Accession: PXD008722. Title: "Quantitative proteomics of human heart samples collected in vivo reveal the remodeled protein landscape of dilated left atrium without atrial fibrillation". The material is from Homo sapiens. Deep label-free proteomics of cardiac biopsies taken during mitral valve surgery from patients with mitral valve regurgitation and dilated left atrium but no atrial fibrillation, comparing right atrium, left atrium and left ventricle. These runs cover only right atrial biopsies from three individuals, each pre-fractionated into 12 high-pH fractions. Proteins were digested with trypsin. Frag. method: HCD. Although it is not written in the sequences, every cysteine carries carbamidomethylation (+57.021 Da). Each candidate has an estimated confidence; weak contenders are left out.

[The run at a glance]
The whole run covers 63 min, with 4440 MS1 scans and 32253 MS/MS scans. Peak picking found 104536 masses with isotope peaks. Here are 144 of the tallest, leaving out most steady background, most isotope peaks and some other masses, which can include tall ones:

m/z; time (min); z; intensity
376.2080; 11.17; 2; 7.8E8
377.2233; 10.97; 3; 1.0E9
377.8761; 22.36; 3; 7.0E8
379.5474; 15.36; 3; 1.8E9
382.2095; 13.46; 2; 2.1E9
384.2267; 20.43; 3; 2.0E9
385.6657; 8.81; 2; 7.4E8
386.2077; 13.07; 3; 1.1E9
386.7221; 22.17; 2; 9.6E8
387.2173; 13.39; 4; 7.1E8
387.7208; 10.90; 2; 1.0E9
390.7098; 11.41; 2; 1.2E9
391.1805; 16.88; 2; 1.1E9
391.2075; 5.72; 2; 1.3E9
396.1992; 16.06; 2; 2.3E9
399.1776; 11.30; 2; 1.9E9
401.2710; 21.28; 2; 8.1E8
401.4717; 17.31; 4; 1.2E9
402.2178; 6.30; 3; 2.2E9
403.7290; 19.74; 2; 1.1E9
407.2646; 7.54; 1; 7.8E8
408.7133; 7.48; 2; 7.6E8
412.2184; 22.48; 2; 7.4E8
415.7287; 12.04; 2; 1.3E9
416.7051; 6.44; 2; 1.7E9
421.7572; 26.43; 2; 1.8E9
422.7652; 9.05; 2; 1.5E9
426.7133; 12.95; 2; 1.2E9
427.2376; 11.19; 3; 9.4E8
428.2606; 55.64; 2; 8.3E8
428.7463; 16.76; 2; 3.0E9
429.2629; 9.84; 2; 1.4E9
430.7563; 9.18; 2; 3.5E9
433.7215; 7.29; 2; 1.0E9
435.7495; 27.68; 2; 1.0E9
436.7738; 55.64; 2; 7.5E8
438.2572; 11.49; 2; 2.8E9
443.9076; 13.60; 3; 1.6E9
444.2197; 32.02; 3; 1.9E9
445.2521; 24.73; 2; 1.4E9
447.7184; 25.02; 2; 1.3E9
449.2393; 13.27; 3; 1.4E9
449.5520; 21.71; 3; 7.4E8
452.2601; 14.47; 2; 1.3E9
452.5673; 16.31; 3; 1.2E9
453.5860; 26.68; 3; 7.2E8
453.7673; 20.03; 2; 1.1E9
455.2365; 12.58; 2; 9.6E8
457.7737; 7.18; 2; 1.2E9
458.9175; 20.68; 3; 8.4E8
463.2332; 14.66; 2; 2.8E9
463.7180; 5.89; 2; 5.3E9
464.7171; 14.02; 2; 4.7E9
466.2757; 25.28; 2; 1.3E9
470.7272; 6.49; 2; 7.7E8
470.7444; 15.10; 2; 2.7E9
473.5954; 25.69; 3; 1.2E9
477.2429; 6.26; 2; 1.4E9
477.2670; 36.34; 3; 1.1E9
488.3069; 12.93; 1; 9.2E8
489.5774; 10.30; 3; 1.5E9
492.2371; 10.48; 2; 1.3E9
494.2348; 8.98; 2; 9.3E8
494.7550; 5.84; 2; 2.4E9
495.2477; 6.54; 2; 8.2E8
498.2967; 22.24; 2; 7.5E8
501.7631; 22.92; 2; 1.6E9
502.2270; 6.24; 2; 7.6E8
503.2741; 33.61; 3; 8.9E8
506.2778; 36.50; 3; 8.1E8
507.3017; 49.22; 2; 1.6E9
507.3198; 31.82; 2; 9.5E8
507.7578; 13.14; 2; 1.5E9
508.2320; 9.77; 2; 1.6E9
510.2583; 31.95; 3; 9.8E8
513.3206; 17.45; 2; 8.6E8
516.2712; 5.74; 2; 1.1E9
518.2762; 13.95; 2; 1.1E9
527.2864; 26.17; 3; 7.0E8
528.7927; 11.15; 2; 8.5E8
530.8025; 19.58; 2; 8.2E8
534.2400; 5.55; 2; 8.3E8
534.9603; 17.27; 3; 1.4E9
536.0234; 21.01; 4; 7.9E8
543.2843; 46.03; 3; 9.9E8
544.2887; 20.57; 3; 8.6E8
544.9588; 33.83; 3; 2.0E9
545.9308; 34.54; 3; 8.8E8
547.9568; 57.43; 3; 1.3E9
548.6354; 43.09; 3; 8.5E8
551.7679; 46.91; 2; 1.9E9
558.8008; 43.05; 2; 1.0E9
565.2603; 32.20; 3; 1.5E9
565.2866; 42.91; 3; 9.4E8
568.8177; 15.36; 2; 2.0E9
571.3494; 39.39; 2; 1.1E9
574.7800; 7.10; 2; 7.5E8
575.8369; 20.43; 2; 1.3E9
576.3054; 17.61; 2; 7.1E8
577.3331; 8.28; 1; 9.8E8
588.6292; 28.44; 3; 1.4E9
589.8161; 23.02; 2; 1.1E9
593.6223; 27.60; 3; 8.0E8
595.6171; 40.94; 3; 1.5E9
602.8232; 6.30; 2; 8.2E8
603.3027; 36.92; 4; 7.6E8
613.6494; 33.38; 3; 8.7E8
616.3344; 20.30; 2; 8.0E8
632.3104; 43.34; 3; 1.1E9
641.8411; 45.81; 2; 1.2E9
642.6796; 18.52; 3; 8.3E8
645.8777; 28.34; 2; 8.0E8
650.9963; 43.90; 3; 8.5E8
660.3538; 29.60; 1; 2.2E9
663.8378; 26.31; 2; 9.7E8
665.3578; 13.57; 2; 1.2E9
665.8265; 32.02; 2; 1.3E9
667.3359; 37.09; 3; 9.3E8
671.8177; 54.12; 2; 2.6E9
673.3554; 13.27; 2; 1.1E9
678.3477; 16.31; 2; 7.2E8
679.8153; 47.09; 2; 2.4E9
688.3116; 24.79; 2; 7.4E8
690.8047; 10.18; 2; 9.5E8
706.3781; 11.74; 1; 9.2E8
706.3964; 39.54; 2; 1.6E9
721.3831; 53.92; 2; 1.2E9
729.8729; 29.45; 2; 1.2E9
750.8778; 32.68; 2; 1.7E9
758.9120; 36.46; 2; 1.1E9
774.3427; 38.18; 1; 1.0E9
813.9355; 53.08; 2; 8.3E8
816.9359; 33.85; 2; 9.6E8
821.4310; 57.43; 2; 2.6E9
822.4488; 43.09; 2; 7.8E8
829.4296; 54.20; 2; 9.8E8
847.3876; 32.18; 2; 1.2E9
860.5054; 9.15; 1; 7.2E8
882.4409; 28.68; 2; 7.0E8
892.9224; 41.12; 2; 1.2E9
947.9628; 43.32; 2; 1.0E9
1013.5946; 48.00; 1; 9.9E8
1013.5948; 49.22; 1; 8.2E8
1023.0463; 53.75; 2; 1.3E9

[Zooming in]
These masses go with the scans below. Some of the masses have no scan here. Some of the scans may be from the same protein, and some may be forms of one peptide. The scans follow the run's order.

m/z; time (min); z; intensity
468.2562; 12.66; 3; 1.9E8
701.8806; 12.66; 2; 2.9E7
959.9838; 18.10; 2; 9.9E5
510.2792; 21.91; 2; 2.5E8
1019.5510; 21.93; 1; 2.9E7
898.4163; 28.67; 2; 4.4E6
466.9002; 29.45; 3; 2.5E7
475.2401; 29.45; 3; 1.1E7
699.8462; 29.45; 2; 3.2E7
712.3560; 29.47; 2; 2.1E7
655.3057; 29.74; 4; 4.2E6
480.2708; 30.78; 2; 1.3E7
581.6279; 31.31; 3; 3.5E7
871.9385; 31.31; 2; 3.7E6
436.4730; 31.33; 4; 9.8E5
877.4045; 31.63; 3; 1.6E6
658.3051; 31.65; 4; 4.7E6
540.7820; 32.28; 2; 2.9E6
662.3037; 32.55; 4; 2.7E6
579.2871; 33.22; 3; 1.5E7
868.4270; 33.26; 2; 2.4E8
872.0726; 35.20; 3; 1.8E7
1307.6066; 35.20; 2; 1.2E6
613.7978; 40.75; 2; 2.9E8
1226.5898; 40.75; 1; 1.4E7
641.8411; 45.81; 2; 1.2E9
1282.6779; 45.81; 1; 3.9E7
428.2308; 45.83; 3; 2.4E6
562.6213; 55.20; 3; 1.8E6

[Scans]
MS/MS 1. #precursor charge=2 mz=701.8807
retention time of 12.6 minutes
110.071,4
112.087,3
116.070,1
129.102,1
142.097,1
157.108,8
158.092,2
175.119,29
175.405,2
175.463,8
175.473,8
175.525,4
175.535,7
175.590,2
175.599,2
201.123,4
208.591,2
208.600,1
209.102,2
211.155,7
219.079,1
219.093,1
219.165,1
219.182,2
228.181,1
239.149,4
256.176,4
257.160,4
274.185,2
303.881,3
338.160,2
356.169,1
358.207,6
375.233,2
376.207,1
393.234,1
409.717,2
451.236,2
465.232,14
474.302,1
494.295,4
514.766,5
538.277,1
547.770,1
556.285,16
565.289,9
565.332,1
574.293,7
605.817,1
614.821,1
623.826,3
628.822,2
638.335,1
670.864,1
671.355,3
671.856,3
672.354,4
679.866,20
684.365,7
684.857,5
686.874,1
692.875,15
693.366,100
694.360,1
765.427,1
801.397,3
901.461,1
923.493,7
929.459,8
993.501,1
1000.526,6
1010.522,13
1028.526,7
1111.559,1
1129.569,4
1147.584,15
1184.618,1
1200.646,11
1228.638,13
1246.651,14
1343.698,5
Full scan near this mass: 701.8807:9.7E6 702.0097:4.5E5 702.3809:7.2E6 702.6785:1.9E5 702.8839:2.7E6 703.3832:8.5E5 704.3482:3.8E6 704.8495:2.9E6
Peak assignments: 175.119 y1, 274.185 y2, 375.233 y3, 474.302 y4, 765.427 y6, 923.493 y8, 1010.522 y9, 1147.584 y10, 574.293 y10++, 1246.651 y11, 623.826 y11++, 256.176 b2, 393.234 b3, 638.335 b6, 801.397 b7, 929.459 b8, 465.232 b8++, 1028.526 b9, 514.766 b9++, 1129.569 b10, 565.289 b10++, 1228.638 b11, 614.821 b11++, 157.108 y1-H2O, 158.092 y1-NH3, 257.160 y2-NH3, 358.207 y3-NH3, 993.501 y9-NH3, 239.149 b2-NH3, 376.207 b3-NH3, 1111.559 b10-H2O, 556.285 b10-H2O++, 605.817 b11-H2O++, 228.181 a2, 901.461 a8, 1000.526 a9, 1200.646 a11, 692.875 parent-H2O++, 693.366 parent-NH3++, 201.123 int. VT, 110.071 imm H, 112.087 imm R-NH3
Best candidate: RVHSGTYQVTVR
Confidence: 0.99
Not ruled out: none close

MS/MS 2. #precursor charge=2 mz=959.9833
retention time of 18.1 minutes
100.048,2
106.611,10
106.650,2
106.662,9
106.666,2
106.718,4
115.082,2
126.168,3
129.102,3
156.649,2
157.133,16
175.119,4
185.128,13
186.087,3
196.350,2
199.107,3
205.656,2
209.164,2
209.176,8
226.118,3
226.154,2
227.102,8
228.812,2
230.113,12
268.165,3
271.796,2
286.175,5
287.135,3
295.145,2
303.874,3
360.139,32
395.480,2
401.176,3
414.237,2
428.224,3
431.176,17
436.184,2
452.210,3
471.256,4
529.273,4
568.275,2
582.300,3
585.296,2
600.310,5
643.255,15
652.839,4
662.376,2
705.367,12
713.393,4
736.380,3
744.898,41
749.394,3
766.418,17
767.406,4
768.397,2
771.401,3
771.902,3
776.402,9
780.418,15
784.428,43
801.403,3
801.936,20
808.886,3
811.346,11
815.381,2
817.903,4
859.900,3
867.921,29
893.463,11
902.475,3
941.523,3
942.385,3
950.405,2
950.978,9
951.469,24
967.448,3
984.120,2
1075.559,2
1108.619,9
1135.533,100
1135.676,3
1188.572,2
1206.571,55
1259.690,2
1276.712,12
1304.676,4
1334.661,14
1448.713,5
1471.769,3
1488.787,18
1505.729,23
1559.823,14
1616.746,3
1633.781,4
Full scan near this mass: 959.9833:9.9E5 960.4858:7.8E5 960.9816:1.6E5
Peak assignments: 360.139 y3, 431.176 y4, 643.255 y6, 811.346 y8, 967.448 y9, 1135.533 y11, 568.275 y11++, 1206.571 y12, 1334.661 y13, 1448.713 y14, 1505.729 y15, 1633.781 y16, 867.921 y17++, 185.128 b2, 286.175 b3, 414.237 b4, 471.256 b5, 585.296 b6, 713.393 b7, 784.428 b8, 1108.619 b11, 1276.712 b13, 1488.787 b15, 744.898 b15++, 1559.823 b16, 780.418 b16++, 893.463 b18++, 1188.572 y12-H2O, 808.886 y16-NH3++, 268.165 b3-H2O, 766.418 b8-H2O, 767.406 b8-NH3, 1259.690 b13-NH3, 1471.769 b15-NH3, 736.380 b15-NH3++, 771.902 b16-NH3++, 157.133 a2, 950.978 parent-H2O++, 951.469 parent-NH3++, 186.087 int. QG, 199.107 int. PE-CO, 227.102 int. PE, 230.113 int. TQ, 287.135 int. TQG, 401.176 int. TQGN, 428.224 int. QGNK, 452.210 int. PAPDA
Best candidate: AITQGNKAPARPAPDAPED
Confidence: 0.99
Not ruled out: none close

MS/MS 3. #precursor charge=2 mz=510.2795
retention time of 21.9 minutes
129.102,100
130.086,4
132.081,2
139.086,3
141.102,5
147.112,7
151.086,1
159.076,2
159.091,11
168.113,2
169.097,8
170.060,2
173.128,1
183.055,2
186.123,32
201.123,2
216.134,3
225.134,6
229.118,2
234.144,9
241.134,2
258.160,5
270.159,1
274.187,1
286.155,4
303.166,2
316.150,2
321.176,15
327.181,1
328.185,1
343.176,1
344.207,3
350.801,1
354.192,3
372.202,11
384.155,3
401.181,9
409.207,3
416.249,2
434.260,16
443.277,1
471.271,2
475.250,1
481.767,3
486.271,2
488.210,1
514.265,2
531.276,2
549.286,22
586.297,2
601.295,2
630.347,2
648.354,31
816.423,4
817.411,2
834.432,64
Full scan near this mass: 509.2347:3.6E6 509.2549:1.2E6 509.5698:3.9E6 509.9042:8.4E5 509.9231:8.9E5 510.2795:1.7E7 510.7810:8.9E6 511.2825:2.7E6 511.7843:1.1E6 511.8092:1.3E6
Peak assignments: 147.112 y1, 234.144 y2, 321.176 y3, 434.260 y4, 549.286 y5, 648.354 y6, 834.432 y7, 481.767 y8++, 186.123 b2, 372.202 b3, 471.271 b4, 586.297 b5, 129.102 y1-H2O, 130.086 y1-NH3, 216.134 y2-H2O, 303.166 y3-H2O, 416.249 y4-H2O, 531.276 y5-H2O, 630.347 y6-H2O, 816.423 y7-H2O, 817.411 y7-NH3, 409.207 y7-NH3++, 168.113 b2-H2O, 169.097 b2-NH3, 354.192 b3-H2O, 344.207 a3, 443.277 a4, 173.128 int. LS-CO, 201.123 int. LS, 229.118 int. DL, 258.160 int. WV-CO, 286.155 int. WV, 316.150 int. DLS, 328.185 int. VDL, 401.181 int. WVD, 514.265 int. WVDL, 159.091 imm W
Best candidate: GKWVDLSSK
Confidence: 0.99
Not ruled out: none close

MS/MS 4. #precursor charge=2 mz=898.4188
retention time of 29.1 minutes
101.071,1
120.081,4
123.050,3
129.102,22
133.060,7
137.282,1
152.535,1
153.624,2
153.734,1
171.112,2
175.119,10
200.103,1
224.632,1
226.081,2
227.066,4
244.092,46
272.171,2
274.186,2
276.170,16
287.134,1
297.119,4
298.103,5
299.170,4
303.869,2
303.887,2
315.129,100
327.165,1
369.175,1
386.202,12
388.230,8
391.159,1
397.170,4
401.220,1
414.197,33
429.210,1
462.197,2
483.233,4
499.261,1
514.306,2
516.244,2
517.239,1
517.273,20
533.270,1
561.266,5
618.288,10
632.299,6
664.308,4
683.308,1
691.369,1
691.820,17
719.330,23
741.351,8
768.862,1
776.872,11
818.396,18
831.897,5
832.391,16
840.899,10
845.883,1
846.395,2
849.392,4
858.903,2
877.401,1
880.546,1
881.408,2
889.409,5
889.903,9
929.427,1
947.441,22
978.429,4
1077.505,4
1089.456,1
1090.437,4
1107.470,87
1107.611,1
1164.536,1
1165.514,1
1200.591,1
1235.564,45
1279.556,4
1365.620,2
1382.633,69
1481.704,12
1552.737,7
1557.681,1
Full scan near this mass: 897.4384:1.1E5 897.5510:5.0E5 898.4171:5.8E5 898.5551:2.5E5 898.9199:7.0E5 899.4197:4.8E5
Peak assignments: 175.119 y1, 274.186 y2, 388.230 y3, 517.273 y4, 632.299 y5, 719.330 y6, 818.396 y7, 947.441 y8, 1107.470 y9, 1235.564 y10, 618.288 y10++, 1382.633 y11, 691.820 y11++, 1481.704 y12, 741.351 y12++, 1552.737 y13, 776.872 y13++, 840.899 y14++, 244.092 b2, 315.129 b3, 414.197 b4, 561.266 b5, 849.392 b7, 978.429 b8, 1077.505 b9, 1164.536 b10, 1279.556 b11, 499.261 y4-H2O, 929.427 y8-H2O, 1089.456 y9-H2O, 1090.437 y9-NH3, 683.308 y11-NH3++, 831.897 y14-H2O++, 832.391 y14-NH3++, 226.081 b2-H2O, 227.066 b2-NH3, 297.119 b3-H2O, 298.103 b3-NH3, 397.170 b4-NH3, 287.134 a3, 386.202 a4, 533.270 a5, 889.409 parent-H2O++, 889.903 parent-NH3++, 171.112 int. AV, 200.103 int. QA, 276.170 int. FK, 299.170 int. QAV, 517.239 int. KCEV, 101.071 imm Q, 120.081 imm F
Best candidate: DQAVFKCEVSDENVR
Confidence: 0.99
Not ruled out: none close

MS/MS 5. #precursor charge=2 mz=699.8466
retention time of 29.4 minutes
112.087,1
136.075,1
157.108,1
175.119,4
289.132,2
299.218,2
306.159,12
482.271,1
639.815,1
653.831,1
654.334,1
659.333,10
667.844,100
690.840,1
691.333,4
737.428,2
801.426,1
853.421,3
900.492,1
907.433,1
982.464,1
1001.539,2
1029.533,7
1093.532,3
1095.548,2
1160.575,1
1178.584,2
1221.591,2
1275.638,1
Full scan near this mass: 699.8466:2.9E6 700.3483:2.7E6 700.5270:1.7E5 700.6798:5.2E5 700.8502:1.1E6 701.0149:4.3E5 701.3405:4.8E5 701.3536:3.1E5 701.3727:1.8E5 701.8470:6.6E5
Peak assignments: 175.119 y1, 306.159 y2, 853.421 y7, 982.464 y8, 1095.548 y9, 801.426 b7, 1093.532 b9, 157.108 y1-H2O, 289.132 y2-NH3, 1178.584 y10-CH4SO, 482.271 b4-CH4SO, 737.428 b7-CH4SO, 900.492 b8-CH4SO, 1029.533 b9-CH4SO, 1160.575 b10-CH4SO, 667.844 parent-CH4SO++, 690.840 parent-H2O++, 691.333 parent-NH3++, 112.087 imm R-NH3, 136.075 imm Y
Best candidate: RM(ox)IEGVVYEMR
Confidence: 0.99
Not ruled out: none close

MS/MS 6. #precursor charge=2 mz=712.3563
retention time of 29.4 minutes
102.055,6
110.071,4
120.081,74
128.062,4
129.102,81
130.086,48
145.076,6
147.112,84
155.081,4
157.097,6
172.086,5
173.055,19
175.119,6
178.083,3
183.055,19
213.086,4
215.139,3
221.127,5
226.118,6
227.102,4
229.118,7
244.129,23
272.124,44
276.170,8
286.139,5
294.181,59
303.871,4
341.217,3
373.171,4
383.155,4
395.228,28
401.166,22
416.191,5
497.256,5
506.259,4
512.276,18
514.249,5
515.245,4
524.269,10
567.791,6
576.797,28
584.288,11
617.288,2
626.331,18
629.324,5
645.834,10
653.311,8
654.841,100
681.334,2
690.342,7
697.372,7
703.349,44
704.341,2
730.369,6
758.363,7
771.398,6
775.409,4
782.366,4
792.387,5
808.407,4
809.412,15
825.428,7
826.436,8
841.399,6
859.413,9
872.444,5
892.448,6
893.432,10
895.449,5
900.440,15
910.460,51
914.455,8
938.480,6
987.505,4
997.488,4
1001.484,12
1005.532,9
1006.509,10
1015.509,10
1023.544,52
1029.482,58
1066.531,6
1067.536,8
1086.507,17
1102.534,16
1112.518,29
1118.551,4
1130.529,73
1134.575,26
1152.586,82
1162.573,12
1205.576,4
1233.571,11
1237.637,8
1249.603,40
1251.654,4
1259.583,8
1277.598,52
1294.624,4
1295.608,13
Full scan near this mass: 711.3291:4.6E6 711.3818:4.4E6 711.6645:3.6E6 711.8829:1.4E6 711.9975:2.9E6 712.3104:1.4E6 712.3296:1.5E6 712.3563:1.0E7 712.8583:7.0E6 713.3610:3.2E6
Peak assignments: 147.112 y1, 294.181 y2, 395.228 y3, 524.269 y4, 653.311 y5, 809.412 y6, 910.460 y7, 1023.544 y8, 512.276 y8++, 1152.586 y9, 576.797 y9++, 1251.654 y10, 626.331 y10++, 654.841 y11++, 173.055 b2, 272.124 b3, 401.166 b4, 514.249 b5, 771.398 b7, 900.440 b8, 1029.482 b9, 515.245 b9++, 1130.529 b10, 1277.598 b11, 129.102 y1-H2O, 130.086 y1-NH3, 276.170 y2-H2O, 506.259 y4-H2O, 792.387 y6-NH3, 892.448 y7-H2O, 893.432 y7-NH3, 1005.532 y8-H2O, 1006.509 y8-NH3, 1134.575 y9-H2O, 567.791 y9-H2O++, 645.834 y11-H2O++, 383.155 b4-H2O, 1112.518 b10-H2O, 1259.583 b11-H2O, 244.129 a3, 373.171 a4, 872.444 a8, 1001.484 a9, 1102.534 a10, 1249.603 a11, 703.349 parent-H2O++, 157.097 int. GV, 215.139 int. LT, 229.118 int. VE, 286.139 int. GVE, 102.055 imm E, 120.081 imm F
Best candidate: DGVELTREETFK
Confidence: 0.99
Not ruled out: none close

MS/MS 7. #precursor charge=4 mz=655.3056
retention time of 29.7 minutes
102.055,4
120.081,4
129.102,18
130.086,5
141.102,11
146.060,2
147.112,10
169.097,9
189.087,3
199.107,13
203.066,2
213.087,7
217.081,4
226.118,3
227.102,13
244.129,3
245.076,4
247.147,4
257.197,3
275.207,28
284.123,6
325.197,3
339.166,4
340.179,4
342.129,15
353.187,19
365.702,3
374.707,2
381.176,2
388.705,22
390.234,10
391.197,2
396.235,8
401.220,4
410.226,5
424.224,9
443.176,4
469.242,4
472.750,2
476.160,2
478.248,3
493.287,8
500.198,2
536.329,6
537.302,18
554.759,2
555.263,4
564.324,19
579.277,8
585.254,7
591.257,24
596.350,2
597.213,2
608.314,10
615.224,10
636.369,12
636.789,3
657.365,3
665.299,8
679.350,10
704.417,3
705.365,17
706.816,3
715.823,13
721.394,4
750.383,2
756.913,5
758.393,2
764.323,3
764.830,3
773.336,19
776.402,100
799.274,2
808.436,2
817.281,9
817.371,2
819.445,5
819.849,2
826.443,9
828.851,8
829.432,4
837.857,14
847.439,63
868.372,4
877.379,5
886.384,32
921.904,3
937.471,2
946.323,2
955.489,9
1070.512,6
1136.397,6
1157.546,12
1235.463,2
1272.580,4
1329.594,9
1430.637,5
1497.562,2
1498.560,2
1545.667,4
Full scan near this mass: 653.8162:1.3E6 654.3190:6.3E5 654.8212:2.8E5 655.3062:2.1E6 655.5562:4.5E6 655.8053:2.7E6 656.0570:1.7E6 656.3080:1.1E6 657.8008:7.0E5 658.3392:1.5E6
Peak assignments: 147.112 y1, 275.207 y2, 390.234 y3, 537.302 y4, 636.369 y5, 826.443 y6, 955.489 y7, 478.248 y7++, 1070.512 y8, 1157.546 y9, 579.277 y9++, 1272.580 y10, 636.789 y10++, 1329.594 y11, 665.299 y11++, 1430.637 y12, 715.823 y12++, 1545.667 y13, 773.336 y13++, 837.857 y14++, 886.384 y15++, 591.257 y15+++, 921.904 y16++, 817.371 y22+++, 169.097 b2, 396.235 b4, 493.287 b5, 247.147 b5++, 564.324 b6, 776.402 b8, 388.705 b8++, 847.439 b9, 424.224 b9++, 472.750 b10++, 129.102 y1-H2O, 130.086 y1-NH3, 257.197 y2-H2O, 808.436 y6-H2O, 937.471 y7-H2O, 469.242 y7-H2O++, 706.816 y12-H2O++, 764.830 y13-NH3++, 828.851 y14-H2O++, 877.379 y15-H2O++, 758.393 b8-H2O, 829.432 b9-H2O, 141.102 a2, 536.329 a6, 819.445 a9, 189.087 int. DT-CO, 199.107 int. PE-CO, 203.066 int. DS, 213.087 int. PD, 217.081 int. DT, 227.102 int. PE, 244.129 int. DK, 245.076 int. ED, 284.123 int. APD, 325.197 int. PAR, 342.129 int. PED, 381.176 int. PAPD, 391.197 int. FDK, 443.176 int. PEDT, 500.198 int. PEDTG, 615.224 int. PEDTGD, 102.055 imm E, 120.081 imm F
Best candidate: APARPAPDAPEDTGDSDEW(kyn)VFDKK
Confidence: 0.90
Not ruled out: none close

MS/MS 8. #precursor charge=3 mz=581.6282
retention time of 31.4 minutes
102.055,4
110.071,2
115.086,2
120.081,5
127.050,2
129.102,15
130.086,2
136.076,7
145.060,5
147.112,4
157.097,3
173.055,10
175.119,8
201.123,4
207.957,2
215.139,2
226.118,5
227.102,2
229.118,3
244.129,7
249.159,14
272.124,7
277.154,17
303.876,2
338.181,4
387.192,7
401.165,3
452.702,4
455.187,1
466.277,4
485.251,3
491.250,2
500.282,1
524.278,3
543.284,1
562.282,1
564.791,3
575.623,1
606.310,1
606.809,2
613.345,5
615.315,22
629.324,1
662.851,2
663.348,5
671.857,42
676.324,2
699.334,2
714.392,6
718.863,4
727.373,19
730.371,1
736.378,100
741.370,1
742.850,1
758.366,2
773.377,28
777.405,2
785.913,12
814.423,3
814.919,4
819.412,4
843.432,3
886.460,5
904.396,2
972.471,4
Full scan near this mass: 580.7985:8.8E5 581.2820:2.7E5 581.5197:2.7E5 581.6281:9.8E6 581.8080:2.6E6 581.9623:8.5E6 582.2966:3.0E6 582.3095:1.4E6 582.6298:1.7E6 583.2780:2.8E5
Relative to scan 6, the neutral mass is about 319.16 Da heavier. The peaks in common include scan 6's b2, b3 and b4. Shifted by that mass: that scan's y1 to 466.277 (y3 here), y2 to 613.345 (y4 here), y3 to 714.392 (y5 here), y4 to 843.432 (y6 here), y5 to 972.471 (y7 here).
Peak assignments: 175.119 y1, 338.181 y2, 466.277 y3, 613.345 y4, 714.392 y5, 843.432 y6, 972.471 y7, 564.791 y8++, 615.315 y9++, 671.857 y10++, 736.378 y11++, 785.913 y12++, 524.278 y12+++, 814.423 y13++, 543.284 y13+++, 173.055 b2, 272.124 b3, 401.165 b4, 606.310 y9-H2O++, 662.851 y10-H2O++, 663.348 y10-NH3++, 727.373 y11-H2O++, 777.405 y12-NH3++, 145.060 a2, 244.129 a3, 575.623 parent-H2O+++, 129.102 int. GV-CO, 157.097 int. GV, 201.123 int. VE-CO, 215.139 int. LT, 229.118 int. VE, 500.282 int. ELTR, 102.055 imm E, 120.081 imm F, 136.076 imm Y, 814.919 y13++ isotope
Best candidate: DGVELTREETFKYR
Confidence: 0.99
Not ruled out: none close

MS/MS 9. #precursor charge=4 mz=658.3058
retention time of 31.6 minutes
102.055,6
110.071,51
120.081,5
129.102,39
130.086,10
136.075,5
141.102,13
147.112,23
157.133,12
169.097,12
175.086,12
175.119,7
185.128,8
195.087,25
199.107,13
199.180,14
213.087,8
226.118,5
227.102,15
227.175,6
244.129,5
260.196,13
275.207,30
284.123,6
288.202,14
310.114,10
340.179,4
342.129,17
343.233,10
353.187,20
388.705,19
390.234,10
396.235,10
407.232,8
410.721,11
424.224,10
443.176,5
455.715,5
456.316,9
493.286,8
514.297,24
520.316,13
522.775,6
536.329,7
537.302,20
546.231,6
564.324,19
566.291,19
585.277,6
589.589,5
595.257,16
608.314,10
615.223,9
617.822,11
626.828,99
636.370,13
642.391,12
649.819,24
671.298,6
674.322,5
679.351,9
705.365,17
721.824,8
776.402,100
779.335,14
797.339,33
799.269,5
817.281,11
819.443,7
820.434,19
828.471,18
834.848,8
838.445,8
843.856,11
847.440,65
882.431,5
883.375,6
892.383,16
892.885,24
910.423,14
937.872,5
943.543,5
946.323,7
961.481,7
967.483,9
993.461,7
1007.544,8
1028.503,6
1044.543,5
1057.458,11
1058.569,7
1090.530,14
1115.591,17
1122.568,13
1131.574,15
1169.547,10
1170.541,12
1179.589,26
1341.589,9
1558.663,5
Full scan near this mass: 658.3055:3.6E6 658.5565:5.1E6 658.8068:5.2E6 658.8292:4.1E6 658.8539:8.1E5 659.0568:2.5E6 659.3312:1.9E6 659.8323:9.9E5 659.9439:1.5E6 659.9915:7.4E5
Against scan 7, the neutral mass is about 12.00 Da heavier. Shared peaks include that scan's b8++, b9, b9++, y1, y2, y3, y4 and y5. Shifted by that mass, divided by the ion's charge: that scan's y6 to 838.445, y7 to 967.483, y9 to 1169.547, y9++ to 585.277, y11 to 1341.589.
Peak assignments: 147.112 y1, 275.207 y2, 390.234 y3, 537.302 y4, 636.370 y5, 838.445 y6, 967.483 y7, 1169.547 y9, 585.277 y9++, 1341.589 y11, 671.298 y11++, 721.824 y12++, 779.335 y13++, 843.856 y14++, 892.383 y15++, 595.257 y15+++, 169.097 b2, 396.235 b4, 493.286 b5, 564.324 b6, 776.402 b8, 388.705 b8++, 847.440 b9, 424.224 b9++, 129.102 y1-H2O, 130.086 y1-NH3, 820.434 y6-H2O, 410.721 y6-H2O++, 834.848 y14-H2O++, 883.375 y15-H2O++, 1170.541 b12-H2O, 141.102 a2, 536.329 a6, 819.443 a9, 284.123 int. APD, 342.129 int. PED, 443.176 int. PEDT, 615.223 int. PEDTGD, 102.055 imm E, 120.081 imm F, 892.885 y15++ isotope
Best candidate: APARPAPDAPEDTGDSDEW(ox)VFDKK
Confidence: 0.90
Not ruled out: none close

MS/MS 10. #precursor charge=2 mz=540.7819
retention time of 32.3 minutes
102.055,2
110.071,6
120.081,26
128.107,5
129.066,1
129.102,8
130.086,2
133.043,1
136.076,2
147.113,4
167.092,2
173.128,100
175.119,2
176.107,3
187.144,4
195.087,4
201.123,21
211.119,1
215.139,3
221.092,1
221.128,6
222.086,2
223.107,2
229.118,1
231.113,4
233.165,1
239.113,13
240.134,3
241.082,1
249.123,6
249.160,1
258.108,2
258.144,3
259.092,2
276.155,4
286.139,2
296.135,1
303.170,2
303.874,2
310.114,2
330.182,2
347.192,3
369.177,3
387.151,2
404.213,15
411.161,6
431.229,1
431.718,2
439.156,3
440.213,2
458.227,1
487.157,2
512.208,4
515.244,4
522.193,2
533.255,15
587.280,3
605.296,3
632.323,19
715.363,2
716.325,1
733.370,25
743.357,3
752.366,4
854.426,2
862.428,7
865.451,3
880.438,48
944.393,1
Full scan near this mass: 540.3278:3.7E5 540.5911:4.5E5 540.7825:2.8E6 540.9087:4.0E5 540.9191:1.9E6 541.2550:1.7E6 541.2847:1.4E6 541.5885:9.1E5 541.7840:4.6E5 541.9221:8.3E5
Peak assignments: 147.113 y1, 276.155 y2, 347.192 y3, 404.213 y4, 533.255 y5, 632.323 y6, 733.370 y7, 880.438 y8, 201.123 b2, 129.102 y1-H2O, 130.086 y1-NH3, 258.144 y2-H2O, 515.244 y5-H2O, 715.363 y7-H2O, 862.428 y8-H2O, 431.718 y8-H2O++, 330.182 b3-H2O, 431.229 b4-H2O, 173.128 a2, 129.066 int. GA, 221.128 int. FT-CO, 229.118 int. VE, 231.113 int. FT-H2O, 249.123 int. FT, 258.108 int. EGA, 286.139 int. VEG, 387.151 int. EGAE, 102.055 imm E, 120.081 imm F
Best candidate: SIFTVEGAEK
Confidence: 0.99
Not ruled out: none close

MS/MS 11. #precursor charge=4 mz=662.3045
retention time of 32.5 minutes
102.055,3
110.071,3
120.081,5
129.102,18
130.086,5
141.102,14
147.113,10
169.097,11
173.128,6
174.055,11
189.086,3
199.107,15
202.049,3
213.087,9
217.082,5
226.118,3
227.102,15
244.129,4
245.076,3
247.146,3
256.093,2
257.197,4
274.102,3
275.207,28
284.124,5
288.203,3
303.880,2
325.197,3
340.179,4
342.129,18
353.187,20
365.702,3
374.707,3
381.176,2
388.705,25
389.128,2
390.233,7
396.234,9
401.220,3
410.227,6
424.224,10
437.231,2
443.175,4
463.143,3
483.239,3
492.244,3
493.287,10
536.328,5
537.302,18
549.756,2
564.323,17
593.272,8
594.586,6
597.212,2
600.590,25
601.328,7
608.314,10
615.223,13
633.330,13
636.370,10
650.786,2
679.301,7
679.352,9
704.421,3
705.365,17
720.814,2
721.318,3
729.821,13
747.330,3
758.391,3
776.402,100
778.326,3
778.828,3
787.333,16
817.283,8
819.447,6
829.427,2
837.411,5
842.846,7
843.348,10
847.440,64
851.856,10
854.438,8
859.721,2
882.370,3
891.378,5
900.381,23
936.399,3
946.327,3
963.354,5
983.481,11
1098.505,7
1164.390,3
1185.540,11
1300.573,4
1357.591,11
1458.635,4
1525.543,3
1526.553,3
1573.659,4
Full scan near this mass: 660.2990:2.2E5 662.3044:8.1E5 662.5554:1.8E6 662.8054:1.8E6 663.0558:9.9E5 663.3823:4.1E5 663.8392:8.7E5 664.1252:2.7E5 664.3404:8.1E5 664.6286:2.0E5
Relative to scan 9, this peptide measures about 15.99 Da heavier. The peaks in common include that scan's b8++, b9, b9++, y1, y2, y3, y4 and y5. Moved by the same mass, divided by the ion's charge: that scan's y6 to 854.438, y7 to 983.481, y9 to 1185.540, y9++ to 593.272, y11 to 1357.591.
Peak assignments: 147.113 y1, 275.207 y2, 390.233 y3, 537.302 y4, 636.370 y5, 854.438 y6, 983.481 y7, 492.244 y7++, 1098.505 y8, 549.756 y8++, 1185.540 y9, 593.272 y9++, 1300.573 y10, 650.786 y10++, 1357.591 y11, 679.301 y11++, 1458.635 y12, 729.821 y12++, 1573.659 y13, 787.333 y13++, 851.856 y14++, 900.381 y15++, 600.590 y15+++, 169.097 b2, 396.234 b4, 493.287 b5, 247.146 b5++, 564.323 b6, 776.402 b8, 388.705 b8++, 847.440 b9, 424.224 b9++, 129.102 y1-H2O, 130.086 y1-NH3, 257.197 y2-H2O, 837.411 y6-NH3, 483.239 y7-H2O++, 720.814 y12-H2O++, 778.326 y13-H2O++, 778.828 y13-NH3++, 842.846 y14-H2O++, 843.348 y14-NH3++, 891.378 y15-H2O++, 758.391 b8-H2O, 829.427 b9-H2O, 141.102 a2, 536.328 a6, 819.447 a9, 189.086 int. DT-CO, 199.107 int. PE-CO, 213.087 int. PD, 217.082 int. DT, 227.102 int. PE, 244.129 int. DK, 245.076 int. ED, 256.093 int. DTG-H2O, 274.102 int. DTG, 284.124 int. APD, 325.197 int. PAR, 342.129 int. PED, 381.176 int. PAPD, 389.128 int. DTGD, 443.175 int. PEDT, 463.143 int. DEW(diox), 615.223 int. PEDTGD, 102.055 imm E, 120.081 imm F, 721.318 y12-H2O++ isotope
Best candidate: APARPAPDAPEDTGDSDEW(diox)VFDKK
Confidence: 0.90
Not ruled out: none close

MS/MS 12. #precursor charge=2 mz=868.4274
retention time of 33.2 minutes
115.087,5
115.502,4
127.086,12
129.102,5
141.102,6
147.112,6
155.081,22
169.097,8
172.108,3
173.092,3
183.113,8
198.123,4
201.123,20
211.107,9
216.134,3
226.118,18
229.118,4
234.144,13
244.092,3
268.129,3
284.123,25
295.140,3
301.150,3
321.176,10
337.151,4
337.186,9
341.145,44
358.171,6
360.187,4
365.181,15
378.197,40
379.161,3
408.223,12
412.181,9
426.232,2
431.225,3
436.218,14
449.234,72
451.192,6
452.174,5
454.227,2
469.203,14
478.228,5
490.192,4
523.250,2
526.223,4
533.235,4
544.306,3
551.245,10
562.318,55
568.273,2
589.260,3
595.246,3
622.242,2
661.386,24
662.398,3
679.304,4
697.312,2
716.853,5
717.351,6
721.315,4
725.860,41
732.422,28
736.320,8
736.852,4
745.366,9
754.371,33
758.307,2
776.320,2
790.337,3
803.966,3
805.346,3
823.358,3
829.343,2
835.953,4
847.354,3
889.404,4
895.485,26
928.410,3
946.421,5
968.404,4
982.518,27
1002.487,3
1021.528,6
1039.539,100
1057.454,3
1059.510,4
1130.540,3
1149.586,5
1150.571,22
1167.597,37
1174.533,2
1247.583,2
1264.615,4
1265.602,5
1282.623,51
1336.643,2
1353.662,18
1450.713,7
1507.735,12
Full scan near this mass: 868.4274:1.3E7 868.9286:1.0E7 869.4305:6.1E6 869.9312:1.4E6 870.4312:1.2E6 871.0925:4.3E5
Peak assignments: 147.112 y1, 234.144 y2, 321.176 y3, 378.197 y4, 449.234 y5, 562.318 y6, 661.386 y7, 732.422 y8, 895.485 y9, 982.518 y10, 1039.539 y11, 1167.597 y12, 1282.623 y13, 1353.662 y14, 1450.713 y15, 725.860 y15++, 1507.735 y16, 754.371 y16++, 229.118 b2, 454.227 b5, 697.312 b7, 1174.533 b12, 129.102 y1-H2O, 216.134 y2-H2O, 360.187 y4-H2O, 431.225 y5-H2O, 544.306 y6-H2O, 1021.528 y11-H2O, 1149.586 y12-H2O, 1150.571 y12-NH3, 1264.615 y13-H2O, 1265.602 y13-NH3, 1336.643 y14-NH3, 716.853 y15-H2O++, 717.351 y15-NH3++, 745.366 y16-H2O++, 211.107 b2-H2O, 268.129 b3-H2O, 365.181 b4-H2O, 436.218 b5-H2O, 551.245 b6-H2O, 679.304 b7-H2O, 736.320 b8-H2O, 823.358 b9-H2O, 1057.454 b11-H2O, 201.123 a2, 426.232 a5, 127.086 int. GP-CO, 141.102 int. PA-CO, 155.081 int. GP, 169.097 int. PA, 226.118 int. GPA, 244.092 int. DQ, 284.123 int. PAD, 341.145 int. GPAD, 379.161 int. GSYA, 412.181 int. PADQ, 469.203 int. PADQG
Best candidate: EVGPADQGSYAVIAGSSK
Confidence: 0.99
Not ruled out: none close

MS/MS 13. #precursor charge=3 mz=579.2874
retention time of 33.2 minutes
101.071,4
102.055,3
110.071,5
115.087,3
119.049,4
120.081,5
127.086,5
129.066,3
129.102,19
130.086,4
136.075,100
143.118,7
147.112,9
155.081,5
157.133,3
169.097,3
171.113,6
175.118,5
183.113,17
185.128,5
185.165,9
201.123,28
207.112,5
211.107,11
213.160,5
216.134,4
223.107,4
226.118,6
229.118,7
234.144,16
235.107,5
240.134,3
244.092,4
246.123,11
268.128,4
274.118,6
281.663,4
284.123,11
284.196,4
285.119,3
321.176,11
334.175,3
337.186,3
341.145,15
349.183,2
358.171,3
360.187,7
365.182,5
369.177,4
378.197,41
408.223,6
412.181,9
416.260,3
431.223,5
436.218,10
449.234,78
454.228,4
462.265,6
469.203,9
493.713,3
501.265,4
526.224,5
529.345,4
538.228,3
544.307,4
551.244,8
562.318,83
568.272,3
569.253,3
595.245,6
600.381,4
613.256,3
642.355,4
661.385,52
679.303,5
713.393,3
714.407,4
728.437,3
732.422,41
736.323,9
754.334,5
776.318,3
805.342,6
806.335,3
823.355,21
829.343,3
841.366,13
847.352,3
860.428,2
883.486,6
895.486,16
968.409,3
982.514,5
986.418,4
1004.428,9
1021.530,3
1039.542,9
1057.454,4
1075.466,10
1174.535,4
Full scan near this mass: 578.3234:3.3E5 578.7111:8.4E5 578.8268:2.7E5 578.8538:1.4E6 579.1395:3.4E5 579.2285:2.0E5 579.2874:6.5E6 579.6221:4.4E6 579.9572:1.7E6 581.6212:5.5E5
The same neutral mass as scan 12, in a different charge state and at about the same time. The peaks in common include that scan's y4, y5, y6, y7, y8, y9, y10 and y11.
Peak assignments: 147.112 y1, 234.144 y2, 321.176 y3, 378.197 y4, 449.234 y5, 562.318 y6, 281.663 y6++, 661.385 y7, 732.422 y8, 895.486 y9, 982.514 y10, 1039.542 y11, 229.118 b2, 454.228 b5, 569.253 b6, 754.334 b8, 841.366 b9, 1004.428 b10, 1075.466 b11, 1174.535 b12, 129.102 y1-H2O, 130.086 y1-NH3, 216.134 y2-H2O, 360.187 y4-H2O, 431.223 y5-H2O, 544.307 y6-H2O, 714.407 y8-H2O, 1021.530 y11-H2O, 211.107 b2-H2O, 268.128 b3-H2O, 365.182 b4-H2O, 436.218 b5-H2O, 551.244 b6-H2O, 679.303 b7-H2O, 736.323 b8-H2O, 823.355 b9-H2O, 986.418 b10-H2O, 1057.454 b11-H2O, 102.055 a1, 201.123 a2, 127.086 int. GP-CO, 129.066 int. AG, 143.118 int. AV-CO, 155.081 int. GP, 157.133 int. IA-CO, 169.097 int. PA, 171.113 int. AV, 185.128 int. IA, 185.165 int. VI-CO, 207.112 int. YA-CO, 213.160 int. VI, 226.118 int. GPA, 235.107 int. YA, 244.092 int. DQ, 284.123 int. PAD, 284.196 int. AVI, 334.175 int. YAV, 341.145 int. GPAD, 412.181 int. PADQ, 469.203 int. PADQG, 101.071 imm Q, 136.075 imm Y
Best candidate: EVGPADQGSYAVIAGSSK
Confidence: 0.99
Not ruled out: none close

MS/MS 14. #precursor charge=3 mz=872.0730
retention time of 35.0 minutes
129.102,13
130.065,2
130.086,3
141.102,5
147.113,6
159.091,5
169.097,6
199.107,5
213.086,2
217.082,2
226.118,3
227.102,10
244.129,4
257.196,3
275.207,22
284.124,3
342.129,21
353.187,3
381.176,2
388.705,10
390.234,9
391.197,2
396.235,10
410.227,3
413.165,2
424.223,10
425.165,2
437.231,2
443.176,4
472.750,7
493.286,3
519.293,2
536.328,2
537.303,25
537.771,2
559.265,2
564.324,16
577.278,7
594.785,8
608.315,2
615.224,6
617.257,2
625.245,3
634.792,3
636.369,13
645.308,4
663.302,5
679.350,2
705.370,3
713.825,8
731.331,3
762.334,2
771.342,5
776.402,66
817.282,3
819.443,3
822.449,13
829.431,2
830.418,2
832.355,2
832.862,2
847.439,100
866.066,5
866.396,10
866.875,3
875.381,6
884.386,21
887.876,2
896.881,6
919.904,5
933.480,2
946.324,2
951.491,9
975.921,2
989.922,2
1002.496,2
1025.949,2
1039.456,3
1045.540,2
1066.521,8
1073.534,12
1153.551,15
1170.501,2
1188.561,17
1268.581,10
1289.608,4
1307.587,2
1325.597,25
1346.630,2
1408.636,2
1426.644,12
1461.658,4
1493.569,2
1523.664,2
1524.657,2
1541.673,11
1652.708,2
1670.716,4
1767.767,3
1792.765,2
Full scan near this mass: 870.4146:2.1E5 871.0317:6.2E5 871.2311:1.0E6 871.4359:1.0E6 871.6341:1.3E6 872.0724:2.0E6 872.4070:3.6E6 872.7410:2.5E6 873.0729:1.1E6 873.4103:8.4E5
Against scan 7, the neutral mass is about 4.00 Da lighter. The peaks in common include scan 7's b9, b9++, b10++, y1, y2, y3, y4 and y5. Moved by the same mass, divided by the ion's charge: scan 7's y6 to 822.449, y7 to 951.491, y8 to 1066.521, y9 to 1153.551, y9++ to 577.278.
Peak assignments: 147.113 y1, 275.207 y2, 390.234 y3, 537.303 y4, 636.369 y5, 822.449 y6, 951.491 y7, 1066.521 y8, 1153.551 y9, 577.278 y9++, 1268.581 y10, 634.792 y10++, 1325.597 y11, 663.302 y11++, 1426.644 y12, 713.825 y12++, 1541.673 y13, 771.342 y13++, 1670.716 y14, 1767.767 y15, 884.386 y15++, 919.904 y16++, 1025.949 y18++, 169.097 b2, 396.235 b4, 493.286 b5, 564.324 b6, 776.402 b8, 388.705 b8++, 847.439 b9, 424.223 b9++, 472.750 b10++, 1073.534 b11, 1188.561 b12, 594.785 b12++, 1289.608 b13, 645.308 b13++, 1346.630 b14, 1461.658 b15, 731.331 b15++, 832.355 b17++, 1792.765 b18, 896.881 b18++, 989.922 b19++, 1039.456 b20++, 1170.501 b22++, 129.102 y1-H2O, 130.086 y1-NH3, 257.196 y2-H2O, 519.293 y4-H2O, 933.480 y7-H2O, 1307.587 y11-H2O, 1408.636 y12-H2O, 1523.664 y13-H2O, 1524.657 y13-NH3, 762.334 y13-H2O++, 1652.708 y14-H2O, 875.381 y15-H2O++, 829.431 b9-H2O, 830.418 b9-NH3, 887.876 b18-H2O++, 141.102 a2, 536.328 a6, 819.443 a9, 1045.540 a11, 866.066 parent-H2O+++, 866.396 parent-NH3+++, 199.107 int. PE-CO, 213.086 int. PD, 217.082 int. DT, 227.102 int. PE, 244.129 int. DK, 284.124 int. APD, 342.129 int. PED, 381.176 int. PAPD, 391.197 int. FDK, 413.165 int. DAPE, 443.176 int. PEDT, 615.224 int. PEDTGD, 625.245 int. PDAPED, 159.091 imm W, 832.862 b17++ isotope
Best candidate: APARPAPDAPEDTGDSDEWVFDKK
Confidence: 0.98
Not ruled out: none close

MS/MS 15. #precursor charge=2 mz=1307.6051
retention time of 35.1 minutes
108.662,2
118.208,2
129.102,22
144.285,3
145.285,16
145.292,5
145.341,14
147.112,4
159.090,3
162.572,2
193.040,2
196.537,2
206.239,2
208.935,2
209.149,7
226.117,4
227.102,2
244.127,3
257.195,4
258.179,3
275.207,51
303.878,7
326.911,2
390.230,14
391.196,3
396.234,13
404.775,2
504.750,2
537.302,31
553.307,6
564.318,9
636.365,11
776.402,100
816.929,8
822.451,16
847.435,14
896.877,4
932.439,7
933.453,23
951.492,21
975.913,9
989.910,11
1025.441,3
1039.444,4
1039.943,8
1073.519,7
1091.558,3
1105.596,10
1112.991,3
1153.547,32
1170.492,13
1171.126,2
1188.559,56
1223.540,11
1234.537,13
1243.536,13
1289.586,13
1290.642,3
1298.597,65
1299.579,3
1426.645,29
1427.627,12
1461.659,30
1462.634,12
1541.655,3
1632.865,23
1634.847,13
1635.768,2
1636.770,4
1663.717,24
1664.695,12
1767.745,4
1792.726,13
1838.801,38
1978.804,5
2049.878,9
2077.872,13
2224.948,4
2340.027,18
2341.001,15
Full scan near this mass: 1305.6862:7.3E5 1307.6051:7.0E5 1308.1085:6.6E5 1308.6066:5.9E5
The same neutral mass as scan 14, at another charge and at about the same time. Shared peaks include scan 14's y4, y5, y6, y7, y9, y12, y13 and y15.
Peak assignments: 147.112 y1, 275.207 y2, 390.230 y3, 537.302 y4, 636.365 y5, 822.451 y6, 951.492 y7, 1153.547 y9, 1426.645 y12, 1541.655 y13, 1767.745 y15, 1838.801 y16, 1223.540 y22++, 396.234 b4, 564.318 b6, 776.402 b8, 847.435 b9, 1073.519 b11, 1188.559 b12, 1289.586 b13, 1461.659 b15, 1663.717 b17, 1792.726 b18, 896.877 b18++, 1978.804 b19, 989.910 b19++, 2077.872 b20, 1039.444 b20++, 2224.948 b21, 1112.991 b21++, 2340.027 b22, 1170.492 b22++, 1234.537 b23++, 129.102 y1-H2O, 257.195 y2-H2O, 258.179 y2-NH3, 1298.597 parent-H2O++, 227.102 int. PE, 244.127 int. DK, 391.196 int. FDK, 159.090 imm W, 1039.943 b20++ isotope
Best candidate: APARPAPDAPEDTGDSDEWVFDKK
Confidence: 0.95
Not ruled out: none close

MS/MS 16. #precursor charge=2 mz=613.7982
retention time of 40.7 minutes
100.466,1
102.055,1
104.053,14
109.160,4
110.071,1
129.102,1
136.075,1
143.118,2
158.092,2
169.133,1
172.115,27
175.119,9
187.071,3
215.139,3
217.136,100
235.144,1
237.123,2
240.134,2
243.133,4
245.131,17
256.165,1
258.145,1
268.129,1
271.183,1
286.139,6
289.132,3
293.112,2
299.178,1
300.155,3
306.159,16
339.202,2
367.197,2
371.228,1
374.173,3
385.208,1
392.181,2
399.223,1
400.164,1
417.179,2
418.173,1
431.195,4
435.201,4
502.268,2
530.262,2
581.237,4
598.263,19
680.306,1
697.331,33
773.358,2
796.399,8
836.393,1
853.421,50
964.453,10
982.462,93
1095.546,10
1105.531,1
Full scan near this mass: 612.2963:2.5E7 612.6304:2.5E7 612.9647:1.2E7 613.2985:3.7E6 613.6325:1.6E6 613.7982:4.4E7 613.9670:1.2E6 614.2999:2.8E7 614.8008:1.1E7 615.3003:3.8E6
Relative to scan 5, this peptide measures about 172.10 Da lighter. Recurring here: scan 5's y1, y2, y7, y8 and y9.
Peak assignments: 175.119 y1, 306.159 y2, 435.201 y3, 598.263 y4, 697.331 y5, 796.399 y6, 853.421 y7, 982.462 y8, 1095.546 y9, 245.131 b2, 374.173 b3, 431.195 b4, 530.262 b5, 158.092 y1-NH3, 289.132 y2-NH3, 418.173 y3-NH3, 581.237 y4-NH3, 680.306 y5-NH3, 836.393 y7-NH3, 964.453 y8-H2O, 217.136 a2, 502.268 a5, 187.071 int. EG, 215.139 int. IE-CO, 243.133 int. IE, 256.165 int. GVV, 268.129 int. EGV-H2O, 286.139 int. EGV, 293.112 int. YE, 300.155 int. IEG, 385.208 int. EGVV, 392.181 int. VYE, 399.223 int. IEGV, 102.055 imm E, 104.053 imm M, 136.075 imm Y
Best candidate: MIEGVVYEMR
Confidence: 0.99
Not ruled out: none close

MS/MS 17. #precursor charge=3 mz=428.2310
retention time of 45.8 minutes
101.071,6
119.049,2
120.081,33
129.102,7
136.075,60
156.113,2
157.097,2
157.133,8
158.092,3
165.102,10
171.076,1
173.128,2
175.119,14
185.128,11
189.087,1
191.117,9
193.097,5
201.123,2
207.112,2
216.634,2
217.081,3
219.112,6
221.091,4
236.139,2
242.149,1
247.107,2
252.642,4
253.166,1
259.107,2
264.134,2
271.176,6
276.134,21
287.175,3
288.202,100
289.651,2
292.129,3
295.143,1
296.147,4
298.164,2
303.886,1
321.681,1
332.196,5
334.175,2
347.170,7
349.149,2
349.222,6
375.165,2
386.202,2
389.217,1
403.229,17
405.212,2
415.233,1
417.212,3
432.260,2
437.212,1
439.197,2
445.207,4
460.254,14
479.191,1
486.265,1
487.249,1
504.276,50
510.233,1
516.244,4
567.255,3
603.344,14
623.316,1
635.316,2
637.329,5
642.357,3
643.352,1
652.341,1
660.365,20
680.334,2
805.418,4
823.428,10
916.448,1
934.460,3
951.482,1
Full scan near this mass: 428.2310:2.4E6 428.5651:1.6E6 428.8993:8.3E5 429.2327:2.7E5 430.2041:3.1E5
Peak assignments: 175.119 y1, 288.202 y2, 403.229 y3, 504.276 y4, 252.642 y4++, 603.344 y5, 660.365 y6, 823.428 y7, 951.482 y8, 185.128 b2, 332.196 b3, 460.254 b4, 623.316 b5, 680.334 b6, 158.092 y1-NH3, 271.176 y2-NH3, 386.202 y3-NH3, 486.265 y4-H2O, 487.249 y4-NH3, 642.357 y6-H2O, 321.681 y6-H2O++, 805.418 y7-H2O, 934.460 y8-NH3, 157.133 a2, 432.260 a4, 652.341 a6, 129.102 int. GV-CO, 157.097 int. GV, 173.128 int. VT-CO, 189.087 int. TD-CO, 191.117 int. AF-CO, 193.097 int. YG-CO, 201.123 int. VT, 217.081 int. TD, 219.112 int. AF, 221.091 int. YG, 264.134 int. QY-CO, 276.134 int. FQ, 292.129 int. QY, 347.170 int. AFQ, 349.149 int. QYG, 439.197 int. FQY, 510.233 int. AFQY, 101.071 imm Q, 120.081 imm F, 136.075 imm Y
Best candidate: IAFQYGVTDLR
Confidence: 0.99
Not ruled out: none close

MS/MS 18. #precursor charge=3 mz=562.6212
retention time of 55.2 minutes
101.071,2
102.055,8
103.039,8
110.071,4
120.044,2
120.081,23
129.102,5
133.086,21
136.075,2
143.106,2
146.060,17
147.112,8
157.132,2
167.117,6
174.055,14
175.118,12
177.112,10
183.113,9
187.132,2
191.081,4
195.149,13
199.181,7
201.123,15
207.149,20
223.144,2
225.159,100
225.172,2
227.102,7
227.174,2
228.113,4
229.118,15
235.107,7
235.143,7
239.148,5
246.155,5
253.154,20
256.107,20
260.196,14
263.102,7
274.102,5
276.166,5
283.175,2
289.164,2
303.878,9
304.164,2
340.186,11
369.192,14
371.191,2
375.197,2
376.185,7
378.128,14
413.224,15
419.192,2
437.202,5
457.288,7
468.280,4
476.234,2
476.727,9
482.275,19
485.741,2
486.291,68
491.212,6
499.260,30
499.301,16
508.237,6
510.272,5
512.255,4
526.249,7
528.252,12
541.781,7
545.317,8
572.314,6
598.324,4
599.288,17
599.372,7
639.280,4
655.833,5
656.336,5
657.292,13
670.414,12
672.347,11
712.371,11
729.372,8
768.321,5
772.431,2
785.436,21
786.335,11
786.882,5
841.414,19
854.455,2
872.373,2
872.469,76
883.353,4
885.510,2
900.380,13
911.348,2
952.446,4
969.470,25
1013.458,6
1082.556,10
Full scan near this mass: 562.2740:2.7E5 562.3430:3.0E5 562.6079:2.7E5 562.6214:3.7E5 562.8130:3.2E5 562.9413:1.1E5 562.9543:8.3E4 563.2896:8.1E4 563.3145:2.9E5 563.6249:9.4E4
Peak assignments: 175.118 y1, 246.155 y2, 375.197 y3, 512.255 y4, 599.288 y5, 712.371 y6, 841.414 y7, 969.470 y8, 1082.556 y9, 541.781 y9++, 598.324 y10++, 655.833 y11++, 729.372 y12++, 786.882 y13++, 229.118 b2, 376.185 b3, 491.212 b4, 656.336 b11++, 952.446 y8-NH3, 476.234 y8-H2O++, 476.727 y8-NH3++, 201.123 a2, 371.191 int. IQE, 378.128 int. N(deam)FD, 101.071 imm Q, 102.055 imm E, 110.071 imm H, 120.081 imm F
Best candidate: LN(deam)FDLIQELSHEAR
Confidence: 0.99
Not ruled out: none close

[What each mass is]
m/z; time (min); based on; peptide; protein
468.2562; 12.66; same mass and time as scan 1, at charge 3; RVHSGTYQVTVR; MYBPC3
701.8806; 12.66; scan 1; RVHSGTYQVTVR; MYBPC3
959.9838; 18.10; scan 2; AITQGNKAPARPAPDAPED; MYBPC3
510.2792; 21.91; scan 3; GKWVDLSSK; MYBPC3
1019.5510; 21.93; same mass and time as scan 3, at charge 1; GKWVDLSSK; MYBPC3
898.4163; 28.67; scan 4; DQAVFKCEVSDENVR; MYBPC3
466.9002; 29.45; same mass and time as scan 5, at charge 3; RM(ox)IEGVVYEMR; MYBPC3
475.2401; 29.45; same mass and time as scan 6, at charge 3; DGVELTREETFK; MYBPC3
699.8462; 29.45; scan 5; RM(ox)IEGVVYEMR; MYBPC3
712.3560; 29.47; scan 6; DGVELTREETFK; MYBPC3
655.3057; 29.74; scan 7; APARPAPDAPEDTGDSDEW(kyn)VFDKK; MYBPC3
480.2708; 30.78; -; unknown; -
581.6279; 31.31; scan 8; DGVELTREETFKYR; MYBPC3
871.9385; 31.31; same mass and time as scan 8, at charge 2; DGVELTREETFKYR; MYBPC3
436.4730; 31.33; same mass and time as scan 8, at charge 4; DGVELTREETFKYR; MYBPC3
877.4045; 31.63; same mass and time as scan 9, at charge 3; APARPAPDAPEDTGDSDEW(ox)VFDKK; MYBPC3
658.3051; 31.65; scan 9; APARPAPDAPEDTGDSDEW(ox)VFDKK; MYBPC3
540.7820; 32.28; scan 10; SIFTVEGAEK; MYBPC3
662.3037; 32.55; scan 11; APARPAPDAPEDTGDSDEW(diox)VFDKK; MYBPC3
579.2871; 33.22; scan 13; EVGPADQGSYAVIAGSSK; MYBPC3
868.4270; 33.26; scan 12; EVGPADQGSYAVIAGSSK; MYBPC3
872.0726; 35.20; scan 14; APARPAPDAPEDTGDSDEWVFDKK; MYBPC3
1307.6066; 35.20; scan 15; APARPAPDAPEDTGDSDEWVFDKK; MYBPC3
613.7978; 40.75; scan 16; MIEGVVYEMR; MYBPC3
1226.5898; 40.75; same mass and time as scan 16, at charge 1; MIEGVVYEMR; MYBPC3
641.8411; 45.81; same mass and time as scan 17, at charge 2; IAFQYGVTDLR; MYBPC3
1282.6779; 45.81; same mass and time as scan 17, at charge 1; IAFQYGVTDLR; MYBPC3
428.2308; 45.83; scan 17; IAFQYGVTDLR; MYBPC3
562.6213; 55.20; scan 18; LN(deam)FDLIQELSHEAR; MYBPC3

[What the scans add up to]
- Scans 1, 2, 3, 4, 5, 6, 7, 8, 9, 10, 11, 12, 13, 14, 15, 16, 17 and 18: 13 peptides of Myosin-binding protein C, cardiac-type (MYBPC3, Q14896). These scans cover residues 70-87, 194-202, 336-346, 489-502, 560-574, 686-716, 734-743, 821-845 and 1037-1048 of its 1274 residues.